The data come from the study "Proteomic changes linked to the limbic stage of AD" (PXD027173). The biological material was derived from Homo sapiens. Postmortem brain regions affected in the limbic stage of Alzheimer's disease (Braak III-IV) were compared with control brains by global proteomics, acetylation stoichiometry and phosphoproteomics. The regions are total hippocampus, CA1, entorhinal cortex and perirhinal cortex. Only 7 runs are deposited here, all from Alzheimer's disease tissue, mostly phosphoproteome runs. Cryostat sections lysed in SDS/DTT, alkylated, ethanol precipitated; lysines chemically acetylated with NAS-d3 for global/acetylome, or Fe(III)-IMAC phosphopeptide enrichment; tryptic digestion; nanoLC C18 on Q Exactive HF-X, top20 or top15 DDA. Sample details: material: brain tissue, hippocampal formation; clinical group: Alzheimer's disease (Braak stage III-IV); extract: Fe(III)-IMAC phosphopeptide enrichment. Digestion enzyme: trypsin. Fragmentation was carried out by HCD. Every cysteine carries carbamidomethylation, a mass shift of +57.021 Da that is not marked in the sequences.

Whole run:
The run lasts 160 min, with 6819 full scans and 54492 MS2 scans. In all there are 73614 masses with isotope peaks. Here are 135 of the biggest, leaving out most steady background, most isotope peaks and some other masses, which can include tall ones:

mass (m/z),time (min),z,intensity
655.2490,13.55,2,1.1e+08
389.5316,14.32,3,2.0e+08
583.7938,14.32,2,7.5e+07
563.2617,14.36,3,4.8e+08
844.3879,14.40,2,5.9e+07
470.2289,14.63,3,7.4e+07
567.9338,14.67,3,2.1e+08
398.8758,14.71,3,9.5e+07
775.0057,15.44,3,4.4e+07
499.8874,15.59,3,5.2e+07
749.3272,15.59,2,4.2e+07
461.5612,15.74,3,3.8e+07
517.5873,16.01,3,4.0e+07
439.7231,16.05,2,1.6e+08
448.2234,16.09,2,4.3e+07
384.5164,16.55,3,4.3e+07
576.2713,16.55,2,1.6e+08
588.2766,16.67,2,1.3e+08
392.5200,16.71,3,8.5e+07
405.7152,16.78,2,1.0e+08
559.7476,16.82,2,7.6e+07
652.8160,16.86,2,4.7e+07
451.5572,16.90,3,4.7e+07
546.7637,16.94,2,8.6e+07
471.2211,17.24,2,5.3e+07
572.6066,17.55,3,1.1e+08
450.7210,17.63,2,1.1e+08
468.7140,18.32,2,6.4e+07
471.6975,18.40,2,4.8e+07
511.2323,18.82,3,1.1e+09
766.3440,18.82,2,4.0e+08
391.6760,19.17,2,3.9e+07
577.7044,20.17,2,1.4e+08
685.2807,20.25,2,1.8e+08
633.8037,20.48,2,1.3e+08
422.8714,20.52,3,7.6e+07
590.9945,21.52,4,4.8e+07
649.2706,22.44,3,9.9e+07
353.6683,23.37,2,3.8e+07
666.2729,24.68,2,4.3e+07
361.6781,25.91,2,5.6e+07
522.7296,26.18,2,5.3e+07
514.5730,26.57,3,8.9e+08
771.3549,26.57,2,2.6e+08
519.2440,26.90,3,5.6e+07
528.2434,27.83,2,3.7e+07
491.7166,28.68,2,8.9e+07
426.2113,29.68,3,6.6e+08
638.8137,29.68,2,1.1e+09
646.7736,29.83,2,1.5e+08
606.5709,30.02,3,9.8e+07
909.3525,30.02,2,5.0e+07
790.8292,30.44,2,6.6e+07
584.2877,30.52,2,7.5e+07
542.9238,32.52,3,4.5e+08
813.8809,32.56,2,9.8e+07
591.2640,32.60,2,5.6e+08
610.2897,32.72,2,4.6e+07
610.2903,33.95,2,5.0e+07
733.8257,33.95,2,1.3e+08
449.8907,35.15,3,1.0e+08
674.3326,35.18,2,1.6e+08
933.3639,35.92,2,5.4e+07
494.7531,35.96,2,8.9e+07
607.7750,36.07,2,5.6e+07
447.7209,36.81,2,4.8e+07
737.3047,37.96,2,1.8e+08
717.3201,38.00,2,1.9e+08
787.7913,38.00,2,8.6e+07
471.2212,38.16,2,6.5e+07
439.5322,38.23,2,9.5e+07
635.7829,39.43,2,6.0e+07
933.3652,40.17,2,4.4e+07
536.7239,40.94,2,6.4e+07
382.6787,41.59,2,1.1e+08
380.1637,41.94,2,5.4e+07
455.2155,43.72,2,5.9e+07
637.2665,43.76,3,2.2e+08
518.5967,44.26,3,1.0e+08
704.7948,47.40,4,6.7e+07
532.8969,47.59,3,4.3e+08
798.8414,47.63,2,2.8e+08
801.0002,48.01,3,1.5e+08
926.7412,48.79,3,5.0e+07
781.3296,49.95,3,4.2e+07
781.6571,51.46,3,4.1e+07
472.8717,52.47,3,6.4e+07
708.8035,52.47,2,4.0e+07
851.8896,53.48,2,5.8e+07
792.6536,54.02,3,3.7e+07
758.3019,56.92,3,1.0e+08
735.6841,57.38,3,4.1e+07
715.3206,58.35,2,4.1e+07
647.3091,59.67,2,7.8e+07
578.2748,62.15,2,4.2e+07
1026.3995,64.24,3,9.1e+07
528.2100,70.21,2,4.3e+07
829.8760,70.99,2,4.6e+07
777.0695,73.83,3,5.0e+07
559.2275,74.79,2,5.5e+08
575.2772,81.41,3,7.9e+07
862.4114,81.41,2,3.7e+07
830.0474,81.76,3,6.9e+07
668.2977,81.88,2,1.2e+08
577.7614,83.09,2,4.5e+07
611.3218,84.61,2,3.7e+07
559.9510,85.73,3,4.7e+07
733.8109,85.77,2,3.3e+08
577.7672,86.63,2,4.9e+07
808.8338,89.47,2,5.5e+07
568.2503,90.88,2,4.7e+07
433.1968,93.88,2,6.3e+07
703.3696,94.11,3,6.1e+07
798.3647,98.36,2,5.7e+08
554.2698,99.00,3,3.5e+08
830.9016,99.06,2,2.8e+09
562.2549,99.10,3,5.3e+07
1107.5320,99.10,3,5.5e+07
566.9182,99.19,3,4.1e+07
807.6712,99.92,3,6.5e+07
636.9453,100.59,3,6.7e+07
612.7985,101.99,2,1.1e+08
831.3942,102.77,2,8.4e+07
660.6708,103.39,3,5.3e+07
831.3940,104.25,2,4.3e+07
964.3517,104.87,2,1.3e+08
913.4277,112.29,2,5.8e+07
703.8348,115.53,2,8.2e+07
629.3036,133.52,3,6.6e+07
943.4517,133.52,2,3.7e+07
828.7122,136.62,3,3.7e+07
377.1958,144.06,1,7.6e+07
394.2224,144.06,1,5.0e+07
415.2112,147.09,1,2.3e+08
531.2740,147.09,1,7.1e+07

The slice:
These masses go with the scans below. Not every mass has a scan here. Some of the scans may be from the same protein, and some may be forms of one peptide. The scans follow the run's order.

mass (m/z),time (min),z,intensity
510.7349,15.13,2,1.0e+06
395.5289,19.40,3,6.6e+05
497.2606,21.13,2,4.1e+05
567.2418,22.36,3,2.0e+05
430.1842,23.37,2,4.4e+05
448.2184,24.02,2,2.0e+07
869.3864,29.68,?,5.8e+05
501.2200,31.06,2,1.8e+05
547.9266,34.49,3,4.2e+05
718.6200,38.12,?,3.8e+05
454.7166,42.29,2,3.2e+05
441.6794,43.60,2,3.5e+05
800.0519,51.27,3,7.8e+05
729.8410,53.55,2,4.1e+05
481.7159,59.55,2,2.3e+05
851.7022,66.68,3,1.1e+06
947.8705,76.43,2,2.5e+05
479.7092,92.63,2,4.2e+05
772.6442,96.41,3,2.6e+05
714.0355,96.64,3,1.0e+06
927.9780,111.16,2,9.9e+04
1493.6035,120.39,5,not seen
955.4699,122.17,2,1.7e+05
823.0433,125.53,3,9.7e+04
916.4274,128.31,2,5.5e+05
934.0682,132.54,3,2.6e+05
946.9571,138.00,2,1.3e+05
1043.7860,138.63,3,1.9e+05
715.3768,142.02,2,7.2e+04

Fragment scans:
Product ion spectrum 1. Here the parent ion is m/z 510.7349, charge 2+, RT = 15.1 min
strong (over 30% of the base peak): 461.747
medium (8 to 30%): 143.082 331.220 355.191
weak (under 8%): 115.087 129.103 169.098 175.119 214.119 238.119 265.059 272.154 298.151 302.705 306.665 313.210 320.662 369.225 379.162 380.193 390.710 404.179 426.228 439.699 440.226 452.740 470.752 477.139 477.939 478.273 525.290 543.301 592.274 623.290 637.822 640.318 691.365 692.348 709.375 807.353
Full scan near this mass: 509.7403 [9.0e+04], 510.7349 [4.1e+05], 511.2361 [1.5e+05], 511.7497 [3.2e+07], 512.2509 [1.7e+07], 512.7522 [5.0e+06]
Proposed sequence: AAAPS[Phospho]PDRR
Est. probability: 0.99
Peaks accounted for:
175.119,y1 +R
331.220,y2 +R
543.301,y4 +PD
272.154,y4++
807.353,y6 +PS[Phospho]
404.179,y6++
439.699,y7++ +A
143.082,b2 +AA
214.119,b3 +A
313.210,y2-H2O
525.290,y4-H2O
306.665,y5-H3PO4++
709.375,y6-H3PO4
355.191,y6-H3PO4++
390.710,y7-H3PO4++
426.228,y8-H3PO4++
380.193,b5-H3PO4
592.274,b7-H3PO4
115.087,a2
461.747,p-H3PO4++
169.098,int. AP
265.059,int. PS[Phospho]
477.139,int. PS[Phospho]PD

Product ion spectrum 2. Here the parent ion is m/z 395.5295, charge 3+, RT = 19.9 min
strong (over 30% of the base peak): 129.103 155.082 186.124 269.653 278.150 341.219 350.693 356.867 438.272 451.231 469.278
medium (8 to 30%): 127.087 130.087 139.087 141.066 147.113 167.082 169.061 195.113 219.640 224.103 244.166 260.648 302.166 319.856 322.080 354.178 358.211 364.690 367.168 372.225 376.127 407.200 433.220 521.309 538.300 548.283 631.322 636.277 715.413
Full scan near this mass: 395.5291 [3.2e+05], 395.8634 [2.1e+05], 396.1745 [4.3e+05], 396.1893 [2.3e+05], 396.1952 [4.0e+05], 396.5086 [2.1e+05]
Proposed sequence: EGGKPPT[Phospho]PPPK
Est. probability: 0.99
Peaks accounted for:
147.113,y1 +K
244.166,y2 +P
341.219,y3 +P
438.272,y4 +P
219.640,y4++
407.200,y7++ +PPT[Phospho]
129.103,y1-H2O
130.087,y1-NH3
521.309,y5-H3PO4
715.413,y7-H3PO4
358.211,y7-H3PO4++
169.061,b2-H2O
354.178,b4-H2O
451.231,b5-H2O
548.283,b6-H2O
376.127,int. PPT[Phospho]

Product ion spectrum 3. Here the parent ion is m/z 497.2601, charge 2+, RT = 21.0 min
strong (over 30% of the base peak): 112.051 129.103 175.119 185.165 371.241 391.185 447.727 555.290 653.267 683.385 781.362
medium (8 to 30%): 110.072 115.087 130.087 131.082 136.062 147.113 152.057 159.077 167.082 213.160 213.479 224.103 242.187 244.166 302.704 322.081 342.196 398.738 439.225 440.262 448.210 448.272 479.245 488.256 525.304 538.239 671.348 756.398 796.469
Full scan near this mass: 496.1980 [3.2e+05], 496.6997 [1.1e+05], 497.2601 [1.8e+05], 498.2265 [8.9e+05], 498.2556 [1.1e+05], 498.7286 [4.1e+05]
Proposed sequence: VLKDS[Phospho]PVR
Est. probability: 0.99
Peaks accounted for:
175.119,y1 +R
371.241,y3 +PV
538.239,y4 +S[Phospho]
653.267,y5 +D
781.362,y6 +K
391.185,y6++
447.727,y7++ +L
213.160,b2 +VL
440.262,y4-H3PO4
555.290,y5-H3PO4
683.385,y6-H3PO4
342.196,y6-H3PO4++
796.469,y7-H3PO4
398.738,y7-H3PO4++
525.304,b5-H3PO4
185.165,a2
448.272,p-H3PO4++
488.256,p-H2O++
242.187,int. LK

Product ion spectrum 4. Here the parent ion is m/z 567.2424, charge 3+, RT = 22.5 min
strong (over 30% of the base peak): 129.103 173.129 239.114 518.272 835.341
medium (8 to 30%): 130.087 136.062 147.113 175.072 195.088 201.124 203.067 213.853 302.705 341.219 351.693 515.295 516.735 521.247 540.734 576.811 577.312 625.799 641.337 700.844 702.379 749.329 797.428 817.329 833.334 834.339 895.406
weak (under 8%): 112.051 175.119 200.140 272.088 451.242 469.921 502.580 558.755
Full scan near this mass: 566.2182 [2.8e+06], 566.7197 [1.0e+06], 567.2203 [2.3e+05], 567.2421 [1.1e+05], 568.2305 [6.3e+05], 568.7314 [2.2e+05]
Proposed sequence: DSSCGRPGT[Phospho]PGAASTAK
Est. probability: 0.90
Peaks accounted for:
147.113,y1 +K
702.379,y8
351.693,y8++
625.799,y13++
749.329,y15++ +SC
203.067,b2 +DS
817.329,b8
129.103,y1-H2O
130.087,y1-NH3
200.140,y2-H2O
201.124,y2-NH3
576.811,y13-H3PO4++
272.088,b3-H2O
175.072,a2

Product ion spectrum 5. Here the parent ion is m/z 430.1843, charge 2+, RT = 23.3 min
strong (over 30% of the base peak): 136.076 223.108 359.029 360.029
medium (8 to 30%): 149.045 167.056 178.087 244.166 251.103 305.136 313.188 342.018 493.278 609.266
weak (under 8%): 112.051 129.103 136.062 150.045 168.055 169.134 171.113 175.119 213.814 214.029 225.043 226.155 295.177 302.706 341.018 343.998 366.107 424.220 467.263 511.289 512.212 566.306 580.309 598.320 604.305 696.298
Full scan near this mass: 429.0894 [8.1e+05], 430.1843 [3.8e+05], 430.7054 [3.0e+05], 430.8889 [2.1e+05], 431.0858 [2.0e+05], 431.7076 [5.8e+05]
Proposed sequence: YSPTS[Phospho]PK
Est. probability: 0.95
Peaks accounted for:
244.166,y2 +PK
512.212,y4 +TS[Phospho]
609.266,y5 +P
305.136,y5++
696.298,y6 +S
251.103,b2 +YS
129.103,y1-H2O
226.155,y2-H2O
313.188,y3-H3PO4
511.289,y5-H3PO4
598.320,y6-H3PO4
223.108,a2
366.107,int. PTS[Phospho]
136.076,imm(Y)

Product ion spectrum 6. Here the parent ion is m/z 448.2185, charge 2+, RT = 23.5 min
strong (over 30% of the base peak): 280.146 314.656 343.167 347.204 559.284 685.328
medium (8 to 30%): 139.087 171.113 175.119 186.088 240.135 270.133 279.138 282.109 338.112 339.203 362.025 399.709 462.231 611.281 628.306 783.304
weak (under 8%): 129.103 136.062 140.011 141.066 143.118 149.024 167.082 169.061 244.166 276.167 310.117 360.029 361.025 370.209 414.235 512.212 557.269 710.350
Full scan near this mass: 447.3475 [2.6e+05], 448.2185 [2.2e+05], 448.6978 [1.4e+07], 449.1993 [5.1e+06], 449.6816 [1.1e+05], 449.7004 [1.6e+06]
Proposed sequence: ANVVTS[Phospho]PK
Est. probability: 0.65
Alternatives: ANVVT[Phospho]SPK, probability 0.25
The fragments leave the site open.
Peaks accounted for under the best match:
244.166,y2 +PK
512.212,y4 +TS[Phospho]
611.281,y5 +V
710.350,y6 +V
186.088,b2 +AN
129.103,y1-H2O
414.235,y4-H3PO4
169.061,b2-NH3

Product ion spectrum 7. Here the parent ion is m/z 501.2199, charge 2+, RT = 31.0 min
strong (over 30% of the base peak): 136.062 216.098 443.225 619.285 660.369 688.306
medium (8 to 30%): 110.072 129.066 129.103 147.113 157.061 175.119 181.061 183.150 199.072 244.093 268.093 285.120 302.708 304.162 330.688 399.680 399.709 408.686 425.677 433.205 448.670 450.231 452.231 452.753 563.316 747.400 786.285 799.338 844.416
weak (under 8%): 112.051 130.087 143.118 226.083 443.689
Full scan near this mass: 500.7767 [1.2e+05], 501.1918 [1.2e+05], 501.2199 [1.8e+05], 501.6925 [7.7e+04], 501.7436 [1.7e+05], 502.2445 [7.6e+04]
Proposed sequence: SS[Phospho]SPLSSTR
Est. probability: 0.55
Alternatives: S[Phospho]SSPLSSTR, probability 0.40
The fragments leave the site open.
Peaks accounted for under the best match:
175.119,y1 +R
450.231,y4 +SST
563.316,y5 +L
660.369,y6 +P
330.688,y6++
747.400,y7 +S
433.205,y4-NH3
157.061,b2-H3PO4
244.093,b3-H3PO4
452.231,p-H3PO4++

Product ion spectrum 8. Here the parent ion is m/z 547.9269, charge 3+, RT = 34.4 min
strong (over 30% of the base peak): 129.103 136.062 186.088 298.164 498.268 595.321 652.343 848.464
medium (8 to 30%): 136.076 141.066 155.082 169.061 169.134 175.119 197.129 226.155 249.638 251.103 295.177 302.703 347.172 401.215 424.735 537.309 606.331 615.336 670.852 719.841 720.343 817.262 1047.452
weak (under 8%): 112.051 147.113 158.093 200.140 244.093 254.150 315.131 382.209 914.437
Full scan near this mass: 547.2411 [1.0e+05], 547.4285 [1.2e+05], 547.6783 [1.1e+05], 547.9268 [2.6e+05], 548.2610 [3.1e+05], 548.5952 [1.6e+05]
Proposed sequence: ANESS[Phospho]PKPVGPPPER
Est. probability: 0.80
Alternatives: ANES[Phospho]SPKPVGPPPER, probability 0.20
The fragments leave the site open.
Peaks accounted for under the best match:
175.119,y1 +R
401.215,y3 +PE
498.268,y4 +P
249.638,y4++
595.321,y5 +P
298.164,y5++
652.343,y6 +G
848.464,y8 +PV
424.735,y8++
537.309,y10++ +PK
186.088,b2 +AN
315.131,b3 +E
1047.452,b10
615.336,y12-H3PO4++
719.841,y13-H2O++
169.061,b2-NH3
158.093,a2
155.082,int. GP
169.134,int. PV-CO
197.129,int. PV
226.155,int. PK
244.093,int. NE
254.150,int. PVG
720.343,y13-H2O++ isotope

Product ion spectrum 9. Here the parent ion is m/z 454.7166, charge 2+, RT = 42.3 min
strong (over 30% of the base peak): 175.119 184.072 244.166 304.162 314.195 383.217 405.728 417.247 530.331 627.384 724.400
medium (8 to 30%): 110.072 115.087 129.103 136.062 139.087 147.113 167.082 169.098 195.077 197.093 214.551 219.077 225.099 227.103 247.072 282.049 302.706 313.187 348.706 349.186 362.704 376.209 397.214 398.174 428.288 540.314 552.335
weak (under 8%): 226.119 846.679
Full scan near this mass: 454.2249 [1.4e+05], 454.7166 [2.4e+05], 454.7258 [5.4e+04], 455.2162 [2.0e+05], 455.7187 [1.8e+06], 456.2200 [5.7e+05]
Proposed sequence: NS[Phospho]PLLER
Est. probability: 0.99
Peaks accounted for:
175.119,y1 +R
304.162,y2 +E
417.247,y3 +L
530.331,y4 +L
627.384,y5 +P
314.195,y5++
282.049,b2 +NS[Phospho]
348.706,y6-H3PO4++
184.072,b2-H3PO4
405.728,p-H3PO4++

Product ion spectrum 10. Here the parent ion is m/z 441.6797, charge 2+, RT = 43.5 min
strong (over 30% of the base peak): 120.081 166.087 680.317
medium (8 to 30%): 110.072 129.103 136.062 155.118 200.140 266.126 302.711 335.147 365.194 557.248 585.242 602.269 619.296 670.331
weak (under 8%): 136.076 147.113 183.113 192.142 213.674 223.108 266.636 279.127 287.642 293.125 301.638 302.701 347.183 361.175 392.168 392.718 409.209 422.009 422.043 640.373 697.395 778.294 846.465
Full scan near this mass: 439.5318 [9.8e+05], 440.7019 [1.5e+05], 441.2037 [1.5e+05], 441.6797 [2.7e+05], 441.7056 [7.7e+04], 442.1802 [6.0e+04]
Proposed sequence: NLHQS[Phospho]GF
Est. probability: 0.99
Peaks accounted for:
166.087,y1 +F
223.108,y2 +G
365.194,b3 +NLH
557.248,y5-H3PO4
279.127,y5-H3PO4++
670.331,y6-H3PO4
347.183,b3-H2O
619.296,b6-H3PO4
200.140,a2
266.126,int. HQ
110.072,imm(H)
120.081,imm(F)

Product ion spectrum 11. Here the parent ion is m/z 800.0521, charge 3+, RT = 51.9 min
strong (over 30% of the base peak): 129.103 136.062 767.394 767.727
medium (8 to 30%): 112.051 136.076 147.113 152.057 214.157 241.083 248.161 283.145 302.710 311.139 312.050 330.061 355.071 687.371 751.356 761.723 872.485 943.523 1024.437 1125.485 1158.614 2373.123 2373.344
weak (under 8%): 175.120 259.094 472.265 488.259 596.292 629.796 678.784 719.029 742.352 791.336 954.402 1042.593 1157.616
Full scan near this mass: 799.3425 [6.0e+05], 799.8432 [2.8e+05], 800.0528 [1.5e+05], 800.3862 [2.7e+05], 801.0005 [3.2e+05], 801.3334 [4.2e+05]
Proposed sequence: KESKEEETS[Phospho]IDVAGKPNEVTK
Est. probability: 0.35
Alternatives: KES[Phospho]KEEETSIDVAGKPNEVTK, probability 0.35; KESKEEET[Phospho]SIDVAGKPNEVTK, probability 0.15
The fragments leave the site open.
Peaks accounted for under the best match:
147.113,y1 +K
248.161,y2 +T
687.371,y6
872.485,y8 +GK
943.523,y9 +A
472.265,y9++
1042.593,y10 +V
1157.616,y11 +D
678.784,b11++
129.103,y1-H2O
629.796,b11-H3PO4++
767.394,p-H3PO4+++
1158.614,y11 isotope

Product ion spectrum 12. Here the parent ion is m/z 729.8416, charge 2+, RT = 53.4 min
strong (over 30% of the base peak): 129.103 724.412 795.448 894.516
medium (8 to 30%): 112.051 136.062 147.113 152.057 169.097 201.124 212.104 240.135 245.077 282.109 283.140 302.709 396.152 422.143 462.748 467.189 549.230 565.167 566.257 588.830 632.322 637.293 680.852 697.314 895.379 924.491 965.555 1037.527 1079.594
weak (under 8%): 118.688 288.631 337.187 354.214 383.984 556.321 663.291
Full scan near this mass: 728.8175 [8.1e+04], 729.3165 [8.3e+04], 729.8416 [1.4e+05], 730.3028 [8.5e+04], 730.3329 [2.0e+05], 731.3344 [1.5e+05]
Proposed sequence: S[Phospho]DPNAVAPAPQGVR
Est. probability: 0.99
Peaks accounted for:
556.321,y5
724.412,y7 +PA
795.448,y8 +A
894.516,y9 +V
965.555,y10 +A
1079.594,y11 +N
588.830,y12++ +P
565.167,b5
282.109,b3-H3PO4
396.152,b4-H3PO4
467.189,b5-H3PO4
566.257,b6-H3PO4
637.293,b7-H3PO4
680.852,p-H3PO4++
169.097,int. AP
212.104,int. PN
240.135,int. APA
283.140,int. PNA
337.187,int. APAP

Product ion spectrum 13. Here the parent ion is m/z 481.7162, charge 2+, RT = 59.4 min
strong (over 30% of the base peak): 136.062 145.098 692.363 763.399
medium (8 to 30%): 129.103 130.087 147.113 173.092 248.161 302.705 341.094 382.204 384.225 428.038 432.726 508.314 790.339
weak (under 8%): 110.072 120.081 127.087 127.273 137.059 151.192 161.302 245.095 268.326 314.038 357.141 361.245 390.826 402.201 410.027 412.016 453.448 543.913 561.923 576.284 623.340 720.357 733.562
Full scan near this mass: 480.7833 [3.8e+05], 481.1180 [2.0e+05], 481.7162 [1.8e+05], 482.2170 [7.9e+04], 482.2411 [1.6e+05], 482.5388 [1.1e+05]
Proposed sequence: TAS[Phospho]DFITK
Est. probability: 0.99
Peaks accounted for:
147.113,y1 +K
248.161,y2 +T
361.245,y3 +I
508.314,y4 +F
623.340,y5 +D
790.339,y6 +S[Phospho]
173.092,b2 +TA
129.103,y1-H2O
130.087,y1-NH3
692.363,y6-H3PO4
763.399,y7-H3PO4
382.204,y7-H3PO4++
357.141,b4-H3PO4
145.098,a2
432.726,p-H3PO4++
120.081,imm(F)

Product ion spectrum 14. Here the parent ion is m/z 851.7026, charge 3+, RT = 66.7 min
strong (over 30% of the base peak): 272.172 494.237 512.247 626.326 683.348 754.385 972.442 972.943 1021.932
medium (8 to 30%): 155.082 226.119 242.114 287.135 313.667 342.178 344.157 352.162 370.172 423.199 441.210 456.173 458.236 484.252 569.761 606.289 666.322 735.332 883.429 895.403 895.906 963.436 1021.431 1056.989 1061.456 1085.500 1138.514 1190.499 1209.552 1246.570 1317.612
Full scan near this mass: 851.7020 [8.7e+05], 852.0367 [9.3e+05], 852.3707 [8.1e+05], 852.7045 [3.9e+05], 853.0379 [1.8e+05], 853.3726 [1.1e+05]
Proposed sequence: GAASGPAPGPGPAEEAGS[Phospho]EEAGPAGEPR
Est. probability: 0.90
Peaks accounted for:
272.172,y2 +PR
458.236,y4 +GE
626.326,y6 +PA
313.667,y6++
683.348,y7 +G
342.178,y7++
754.385,y8 +A
883.429,y9 +E
1021.431,y21++
287.135,b4
344.157,b5 +G
441.210,b6 +P
512.247,b7 +A
666.322,b9 +PG
1246.570,b15
1317.612,b16 +A
1138.514,y12-H3PO4
569.761,y12-H3PO4++
1209.552,y13-H3PO4
895.403,y19-H3PO4++
972.442,y21-H3PO4++
423.199,b6-H2O
494.237,b7-H2O
484.252,a7
155.082,int. GP
226.119,int. GPA
242.114,int. SGP
895.906,y19-H3PO4++ isotope
972.943,y21-H3PO4++ isotope
1021.932,y21++ isotope

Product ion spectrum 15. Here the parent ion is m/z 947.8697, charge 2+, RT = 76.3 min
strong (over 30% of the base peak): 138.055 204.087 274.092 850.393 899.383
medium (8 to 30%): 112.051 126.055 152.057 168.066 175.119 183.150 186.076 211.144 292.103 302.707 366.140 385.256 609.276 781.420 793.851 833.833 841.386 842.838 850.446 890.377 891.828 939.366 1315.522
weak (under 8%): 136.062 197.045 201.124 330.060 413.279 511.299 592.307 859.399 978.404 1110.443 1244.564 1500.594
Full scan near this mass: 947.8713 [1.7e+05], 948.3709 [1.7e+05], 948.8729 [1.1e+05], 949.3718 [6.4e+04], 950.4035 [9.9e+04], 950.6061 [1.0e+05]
Proposed sequence: LPSSSSEMGS[Phospho]QDGS[Phospho]PLR
Est. probability: 0.35
Alternatives: LPSS[Phospho]SSEMGSQDGS[Phospho]PLR, probability 0.15; LPS[Phospho]SSSEMGSQDGS[Phospho]PLR, probability 0.15; LPSSSS[Phospho]EMGSQDGS[Phospho]PLR, probability 0.15
The fragments leave the site open.
Peaks accounted for under the best match:
175.119,y1 +R
385.256,y3 +PL
609.276,y5 +GS[Phospho]
211.144,b2 +LP
511.299,y5-H3PO4
978.404,y9-H3PO4
183.150,a2
939.366,p-NH3++

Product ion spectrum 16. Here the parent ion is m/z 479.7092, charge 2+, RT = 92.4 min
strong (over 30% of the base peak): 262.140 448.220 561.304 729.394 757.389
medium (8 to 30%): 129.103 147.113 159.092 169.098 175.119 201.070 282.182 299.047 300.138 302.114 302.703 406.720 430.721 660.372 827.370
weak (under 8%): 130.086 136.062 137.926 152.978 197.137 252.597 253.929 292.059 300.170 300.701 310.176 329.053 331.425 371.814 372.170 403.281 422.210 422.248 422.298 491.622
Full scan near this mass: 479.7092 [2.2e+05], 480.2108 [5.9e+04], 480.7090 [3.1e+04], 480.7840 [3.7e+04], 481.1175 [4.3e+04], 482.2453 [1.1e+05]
Proposed sequence: MS[Phospho]VIWDK
Est. probability: 0.99
Peaks accounted for:
147.113,y1 +K
262.140,y2 +D
448.220,y3 +W
561.304,y4 +I
660.372,y5 +V
827.370,y6 +S[Phospho]
299.047,b2 +MS[Phospho]
129.103,y1-H2O
130.086,y1-NH3
729.394,y6-H3PO4
201.070,b2-H3PO4
300.138,b3-H3PO4
430.721,p-H3PO4++
300.170,int. IW
302.114,int. WD
159.092,imm(W)

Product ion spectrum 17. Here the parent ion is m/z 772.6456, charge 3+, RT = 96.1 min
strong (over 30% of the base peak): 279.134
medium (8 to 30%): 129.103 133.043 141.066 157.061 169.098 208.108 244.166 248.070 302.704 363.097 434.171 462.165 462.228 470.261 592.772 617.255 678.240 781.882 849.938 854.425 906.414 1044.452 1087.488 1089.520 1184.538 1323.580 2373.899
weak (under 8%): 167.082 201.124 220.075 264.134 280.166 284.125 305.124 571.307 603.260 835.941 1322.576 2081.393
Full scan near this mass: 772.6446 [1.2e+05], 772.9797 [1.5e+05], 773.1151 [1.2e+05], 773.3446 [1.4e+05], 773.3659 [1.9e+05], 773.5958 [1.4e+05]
Proposed sequence: CSDVSELSSS[Phospho]PPGPYHQEPY
Est. probability: 0.50
Alternatives: CSDVSELS[Phospho]SSPPGPYHQEPY, probability 0.20; CSDVSELSS[Phospho]SPPGPYHQEPY, probability 0.15
The fragments leave the site open.
Peaks accounted for under the best match:
279.134,y2 +PY
1087.488,y9
1184.538,y10 +P
592.772,y10++
248.070,b2 +CS
363.097,b3 +D
462.165,b4 +V
678.240,b6 +SE
133.043,a1
220.075,a2
434.171,a4
201.124,int. LS

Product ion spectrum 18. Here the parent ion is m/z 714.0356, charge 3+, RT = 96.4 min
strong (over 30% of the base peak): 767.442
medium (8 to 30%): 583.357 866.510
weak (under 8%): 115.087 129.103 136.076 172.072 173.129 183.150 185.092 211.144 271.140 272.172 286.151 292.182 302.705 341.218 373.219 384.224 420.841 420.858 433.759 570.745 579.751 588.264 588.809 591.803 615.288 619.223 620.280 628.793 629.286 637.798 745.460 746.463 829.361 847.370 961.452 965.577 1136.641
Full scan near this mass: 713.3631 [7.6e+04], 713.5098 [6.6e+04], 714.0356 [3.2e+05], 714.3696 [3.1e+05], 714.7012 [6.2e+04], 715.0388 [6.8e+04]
Proposed sequence: ERS[Phospho]PSPLRGN[Deamidated]VVPSPLPTR
Est. probability: 0.90
Peaks accounted for:
373.219,y3 +PTR
583.357,y5 +PL
292.182,y5++
767.442,y7 +PS
384.224,y7++
866.510,y8 +V
433.759,y8++
965.577,y9 +V
286.151,b2 +ER
847.370,b7
588.264,b10++ +RGN[Deamidated]
637.798,b11++ +V
619.223,b5-H2O
829.361,b7-H2O
579.751,b10-NH3++
588.809,b11-H3PO4++
628.793,b11-H2O++
629.286,b11-NH3++
183.150,int. PL-CO
185.092,int. PS
211.144,int. PL

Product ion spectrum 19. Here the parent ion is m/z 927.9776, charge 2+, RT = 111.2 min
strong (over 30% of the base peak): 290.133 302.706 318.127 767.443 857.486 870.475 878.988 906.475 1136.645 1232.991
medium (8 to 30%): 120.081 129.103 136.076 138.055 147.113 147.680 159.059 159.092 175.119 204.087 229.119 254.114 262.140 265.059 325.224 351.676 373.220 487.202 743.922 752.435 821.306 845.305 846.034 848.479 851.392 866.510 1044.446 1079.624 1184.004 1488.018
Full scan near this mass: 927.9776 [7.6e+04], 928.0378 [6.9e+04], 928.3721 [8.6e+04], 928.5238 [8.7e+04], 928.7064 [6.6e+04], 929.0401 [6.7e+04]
Proposed sequence: S[Phospho]PSPLRGNVVPSPLPTR isolated at M+1
Est. probability: 0.80
Alternatives: SPS[Phospho]PLRGNVVPSPLPTR isolated at M+1, probability 0.05
The fragments leave the site open.
Peaks accounted for under the best match:
175.119,y1 +R
373.220,y3 +PT
767.443,y7
866.510,y8 +V
1079.624,y10 +NV
1136.645,y11 +G
265.059,b2 +S[Phospho]P
254.114,b3-H3PO4

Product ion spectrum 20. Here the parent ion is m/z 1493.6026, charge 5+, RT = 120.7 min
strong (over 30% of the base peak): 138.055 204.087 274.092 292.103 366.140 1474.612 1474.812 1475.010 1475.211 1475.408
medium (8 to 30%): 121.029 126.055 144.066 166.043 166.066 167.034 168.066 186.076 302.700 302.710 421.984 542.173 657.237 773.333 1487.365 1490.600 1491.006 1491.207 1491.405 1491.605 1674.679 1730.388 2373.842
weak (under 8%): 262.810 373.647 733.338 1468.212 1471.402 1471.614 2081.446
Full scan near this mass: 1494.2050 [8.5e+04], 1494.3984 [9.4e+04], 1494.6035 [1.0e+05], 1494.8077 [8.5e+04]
Proposed sequence: not identified

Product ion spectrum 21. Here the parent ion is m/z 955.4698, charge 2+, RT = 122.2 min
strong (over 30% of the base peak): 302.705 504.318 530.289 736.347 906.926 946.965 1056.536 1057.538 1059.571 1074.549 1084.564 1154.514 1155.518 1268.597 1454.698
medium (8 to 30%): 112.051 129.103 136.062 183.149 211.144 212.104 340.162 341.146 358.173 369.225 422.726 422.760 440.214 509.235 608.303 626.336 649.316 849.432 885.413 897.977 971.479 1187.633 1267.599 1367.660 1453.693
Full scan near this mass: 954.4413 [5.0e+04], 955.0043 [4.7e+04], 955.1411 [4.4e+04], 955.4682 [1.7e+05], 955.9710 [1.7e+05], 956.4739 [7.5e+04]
Proposed sequence: QTQVSVLPEGGET[Phospho]PLFK
Est. probability: 0.60
Alternatives: QTQVS[Phospho]VLPEGGETPLFK, probability 0.30
The fragments leave the site open.
Peaks accounted for under the best match:
504.318,y4
1154.514,y10
1267.599,y11 +L
1453.693,y13 +SV
358.173,b3 +QTQ
129.103,y1-H2O
1056.536,y10-H3PO4
212.104,b2-H2O
340.162,b3-H2O
341.146,b3-NH3
440.214,b4-NH3
946.965,p-NH3++
1057.538,y10-H3PO4 isotope
1155.518,y10 isotope

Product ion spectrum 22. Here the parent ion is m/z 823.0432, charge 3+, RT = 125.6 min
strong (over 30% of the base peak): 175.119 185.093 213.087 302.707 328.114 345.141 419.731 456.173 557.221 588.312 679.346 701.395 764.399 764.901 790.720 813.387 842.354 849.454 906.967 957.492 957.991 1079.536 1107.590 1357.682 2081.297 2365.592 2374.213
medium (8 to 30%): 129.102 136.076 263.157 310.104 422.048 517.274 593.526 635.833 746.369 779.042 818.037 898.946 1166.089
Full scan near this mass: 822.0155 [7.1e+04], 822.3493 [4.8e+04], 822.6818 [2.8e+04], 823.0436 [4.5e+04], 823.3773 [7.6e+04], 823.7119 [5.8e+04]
Proposed sequence: DPDQTDGLGLSYLS[Phospho]SHIANVER
Est. probability: 0.75
Alternatives: DPDQTDGLGLSYLSS[Phospho]HIANVER, probability 0.20
The fragments leave the site open.
Peaks accounted for under the best match:
175.119,y1 +R
517.274,y4 +NVE
588.312,y5 +A
701.395,y6 +I
419.731,y7++ +H
813.387,y14++
213.087,b2 +DP
328.114,b3 +D
456.173,b4 +Q
557.221,b5 +T
842.354,b8 +DGL
1107.590,y10-H3PO4
635.833,y11-H3PO4++
1357.682,y12-H3PO4
679.346,y12-H3PO4++
764.399,y14-H3PO4++
849.454,y16-H3PO4++
906.967,y17-H3PO4++
957.492,y18-H3PO4++
310.104,b3-H2O
185.093,a2
345.141,int. DQT
136.076,imm(Y)
764.901,y14-H3PO4++ isotope
957.991,y18-H3PO4++ isotope

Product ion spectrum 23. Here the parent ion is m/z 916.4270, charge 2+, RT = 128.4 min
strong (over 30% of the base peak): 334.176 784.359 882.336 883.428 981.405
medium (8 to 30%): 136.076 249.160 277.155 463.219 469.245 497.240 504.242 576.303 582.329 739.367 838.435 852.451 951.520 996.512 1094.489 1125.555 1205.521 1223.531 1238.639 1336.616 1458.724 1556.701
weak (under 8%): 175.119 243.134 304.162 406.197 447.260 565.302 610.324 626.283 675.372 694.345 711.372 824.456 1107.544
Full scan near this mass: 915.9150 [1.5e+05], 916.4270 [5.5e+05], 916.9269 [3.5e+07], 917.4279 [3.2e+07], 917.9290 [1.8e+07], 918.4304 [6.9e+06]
Proposed sequence: no reliable match

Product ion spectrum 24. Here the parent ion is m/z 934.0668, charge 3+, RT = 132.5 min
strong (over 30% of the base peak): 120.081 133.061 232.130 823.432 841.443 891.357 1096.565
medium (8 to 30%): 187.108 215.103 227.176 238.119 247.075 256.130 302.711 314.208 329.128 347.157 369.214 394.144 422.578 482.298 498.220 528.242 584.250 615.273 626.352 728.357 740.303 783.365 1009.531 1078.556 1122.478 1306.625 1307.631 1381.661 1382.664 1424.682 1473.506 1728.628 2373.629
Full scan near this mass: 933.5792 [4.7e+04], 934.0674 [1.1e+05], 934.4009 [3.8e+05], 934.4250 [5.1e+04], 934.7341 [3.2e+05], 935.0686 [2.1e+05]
Proposed sequence: LLSPAGSSGAPASPACSS[Phospho]PPSSEFMDVN
Est. probability: 0.75
Alternatives: LLSPAGSSGAPASPACS[Phospho]SPPSSEFMDVN, probability 0.10
The fragments leave the site open.
Peaks accounted for under the best match:
133.061,y1 +N
232.130,y2 +V
347.157,y3 +D
1122.478,y10
227.176,b2 +LL
314.208,b3 +S
482.298,b5 +PA
626.352,b7 +GS
841.443,b10 +SGA
1009.531,b12 +PA
1096.565,b13 +S
1424.682,b16 +PAC
215.103,y2-NH3
823.432,b10-H2O
1078.556,b13-H2O
238.119,int. SPA-H2O
247.075,int. MD
256.130,int. SPA
329.128,int. PAC
369.214,int. LSPA
394.144,int. FMD
498.220,int. PPSSE
584.250,int. PASPAC
120.081,imm(F)

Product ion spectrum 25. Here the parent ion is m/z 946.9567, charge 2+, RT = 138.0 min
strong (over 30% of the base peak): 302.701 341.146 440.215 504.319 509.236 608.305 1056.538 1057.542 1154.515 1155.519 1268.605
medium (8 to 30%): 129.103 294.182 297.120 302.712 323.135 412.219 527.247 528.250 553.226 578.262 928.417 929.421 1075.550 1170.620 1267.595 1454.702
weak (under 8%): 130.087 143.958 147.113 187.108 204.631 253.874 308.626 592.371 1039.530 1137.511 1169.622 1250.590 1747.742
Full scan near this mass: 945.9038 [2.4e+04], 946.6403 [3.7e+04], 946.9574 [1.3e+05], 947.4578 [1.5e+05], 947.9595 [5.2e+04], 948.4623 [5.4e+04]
Proposed sequence: [Gln->pyro-Glu]-QTQVSVLPEGGET[Phospho]PLFK
Est. probability: 0.99
Peaks accounted for:
147.113,y1 +K
294.182,y2 +F
504.319,y4 +PL
928.417,y8
1154.515,y10 +PE
1267.595,y11 +L
341.146,b3 +[Gln->pyro-Glu]-QTQ
440.215,b4 +V
527.247,b5 +S
129.103,y1-H2O
130.087,y1-NH3
1056.538,y10-H3PO4
1169.622,y11-H3PO4
323.135,b3-H2O
509.236,b5-H2O
608.305,b6-H2O
412.219,a4
187.108,int. VS
929.421,y8 isotope
1057.542,y10-H3PO4 isotope

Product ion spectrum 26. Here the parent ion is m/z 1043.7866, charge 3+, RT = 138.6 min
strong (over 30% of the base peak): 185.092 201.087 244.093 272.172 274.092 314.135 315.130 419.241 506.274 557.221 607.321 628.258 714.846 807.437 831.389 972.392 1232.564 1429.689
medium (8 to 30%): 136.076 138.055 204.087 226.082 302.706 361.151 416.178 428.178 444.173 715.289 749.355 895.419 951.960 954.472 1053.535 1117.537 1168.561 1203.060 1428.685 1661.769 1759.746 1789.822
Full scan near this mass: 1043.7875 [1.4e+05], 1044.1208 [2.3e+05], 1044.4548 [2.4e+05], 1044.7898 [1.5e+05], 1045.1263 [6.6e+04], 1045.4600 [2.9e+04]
Proposed sequence: [Acetyl]-AAENEASQESALGAYS[Phospho]PVDYM[Oxidation]SITSFPR
Est. probability: 0.95
Peaks accounted for:
272.172,y2 +PR
419.241,y3 +F
506.274,y4 +S
607.321,y5 +T
807.437,y7 +SI
954.472,y8 +M[Oxidation]
1117.537,y9 +Y
1232.564,y10 +D
1428.685,y12 +PV
714.846,y12++
185.092,b2 +[Acetyl]-AA
314.135,b3 +E
428.178,b4 +N
557.221,b5 +E
628.258,b6 +A
715.289,b7 +S
972.392,b9 +QE
1053.535,y9-CH4SO
1168.561,y10-CH4SO
749.355,y13-H3PO4++
201.087,int. AE
226.082,int. EN-H2O
244.093,int. EN
315.130,int. AEN
416.178,int. EASQ
444.173,int. AENE
136.076,imm(Y)
1429.689,y12 isotope

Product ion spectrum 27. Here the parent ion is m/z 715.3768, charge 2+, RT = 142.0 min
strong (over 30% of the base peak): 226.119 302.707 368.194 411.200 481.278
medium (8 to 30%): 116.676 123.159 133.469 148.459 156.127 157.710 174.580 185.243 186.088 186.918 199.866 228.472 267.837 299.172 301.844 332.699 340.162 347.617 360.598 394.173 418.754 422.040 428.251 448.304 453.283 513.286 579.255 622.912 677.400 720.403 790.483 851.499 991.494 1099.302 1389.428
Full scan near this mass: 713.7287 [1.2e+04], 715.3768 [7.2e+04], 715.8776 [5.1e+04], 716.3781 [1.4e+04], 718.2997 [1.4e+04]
Proposed sequence: NAIS[Phospho]LPVIGGPQAL
Est. probability: 0.99
Peaks accounted for:
428.251,y4
851.499,y9
186.088,b2 +NA
299.172,b3 +I
579.255,b5 +S[Phospho]L
368.194,b4-H3PO4
481.278,b5-H3PO4
677.400,b7-H3PO4
790.483,b8-H3PO4
340.162,int. GGPQ
394.173,int. IS[Phospho]L

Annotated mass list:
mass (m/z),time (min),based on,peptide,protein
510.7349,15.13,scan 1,AAAPS[Phospho]PDRR,HCN2
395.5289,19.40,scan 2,EGGKPPT[Phospho]PPPK,PLEKHO2
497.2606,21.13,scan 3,VLKDS[Phospho]PVR,PSRC1 (or a close relative)
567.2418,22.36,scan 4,DSSCGRPGT[Phospho]PGAASTAK,HCN2
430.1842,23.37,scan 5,YSPTS[Phospho]PK,POLR2A
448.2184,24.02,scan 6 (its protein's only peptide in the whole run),ANVVTS[Phospho]PK (site uncertain),CAMK2D (rests on one peptide)
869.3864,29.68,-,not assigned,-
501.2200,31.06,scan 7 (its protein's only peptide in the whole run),SS[Phospho]SPLSSTR (site uncertain),ENDOD1 (rests on one peptide)
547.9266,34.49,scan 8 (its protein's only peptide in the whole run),ANESS[Phospho]PKPVGPPPER (site uncertain),AIF1L (rests on one peptide)
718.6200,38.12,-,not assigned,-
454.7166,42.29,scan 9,NS[Phospho]PLLER,MARK2
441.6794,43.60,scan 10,NLHQS[Phospho]GF,DPYSL2 (or a close relative)
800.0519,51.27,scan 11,KESKEEETS[Phospho]IDVAGKPNEVTK (site uncertain),SLC16A1
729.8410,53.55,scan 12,S[Phospho]DPNAVAPAPQGVR,PSRC1 (or a close relative)
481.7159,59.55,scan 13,TAS[Phospho]DFITK,GSN
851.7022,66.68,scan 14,GAASGPAPGPGPAEEAGS[Phospho]EEAGPAGEPR,HCN2
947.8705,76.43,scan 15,LPSSSSEMGS[Phospho]QDGS[Phospho]PLR (only a guess),"GGT7, if the peptide is right"
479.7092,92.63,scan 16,MS[Phospho]VIWDK,DPYSL2 (or a close relative)
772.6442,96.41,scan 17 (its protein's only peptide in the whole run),CSDVSELSSS[Phospho]PPGPYHQEPY (site uncertain),PRKAB1 (rests on one peptide)
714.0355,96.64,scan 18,ERS[Phospho]PSPLRGN[Deamidated]VVPSPLPTR,CARHSP1
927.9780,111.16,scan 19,S[Phospho]PSPLRGNVVPSPLPTR isolated at M+1 (site uncertain),CARHSP1
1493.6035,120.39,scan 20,not assigned,-
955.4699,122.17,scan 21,QTQVSVLPEGGET[Phospho]PLFK (site uncertain),GSN
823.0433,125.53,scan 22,DPDQTDGLGLSYLS[Phospho]SHIANVER (site uncertain),GSN
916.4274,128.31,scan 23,not assigned,-
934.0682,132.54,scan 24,LLSPAGSSGAPASPACSS[Phospho]PPSSEFMDVN (site uncertain),USP11
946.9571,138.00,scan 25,[Gln->pyro-Glu]-QTQVSVLPEGGET[Phospho]PLFK,GSN
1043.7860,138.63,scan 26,[Acetyl]-AAENEASQESALGAYS[Phospho]PVDYM[Oxidation]SITSFPR,GGT7
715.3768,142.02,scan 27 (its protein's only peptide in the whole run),NAIS[Phospho]LPVIGGPQAL,CDC42EP2 (rests on one peptide)

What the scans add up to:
- Scans 1, 4 and 14: 3 peptides of Potassium/sodium hyperpolarization-activated cyclic nucleotide-gated channel 2 (HCN2, Q9UL51). These scans cover residues 79-95, 129-156 and 856-864 of its 889 residues.
- Scans 3 and 12: 2 peptides of Isoform A of Proline/serine-rich coiled-coil protein 1 (PSRC1, Q6PGN9-2). These scans cover residues 50-63 and 118-125 of its 333 residues. Each could also come from a close relative.
- Scans 10 and 16: 2 peptides of Dihydropyrimidinase-related protein 2 (DPYSL2, Q16555). These scans cover residues 362-368 and 533-539 of its 572 residues. Each could also come from a close relative.
- Scans 13, 21, 22 and 25: 3 peptides of Gelsolin (GSN, P06396). These scans cover residues 361-368, 374-390 and 398-419 of its 782 residues.
- Scans 18 and 19: 2 peptides of Calcium-regulated heat-stable protein 1 (CARHSP1, Q9Y2V2). These scans cover residues 28-46 of its 147 residues.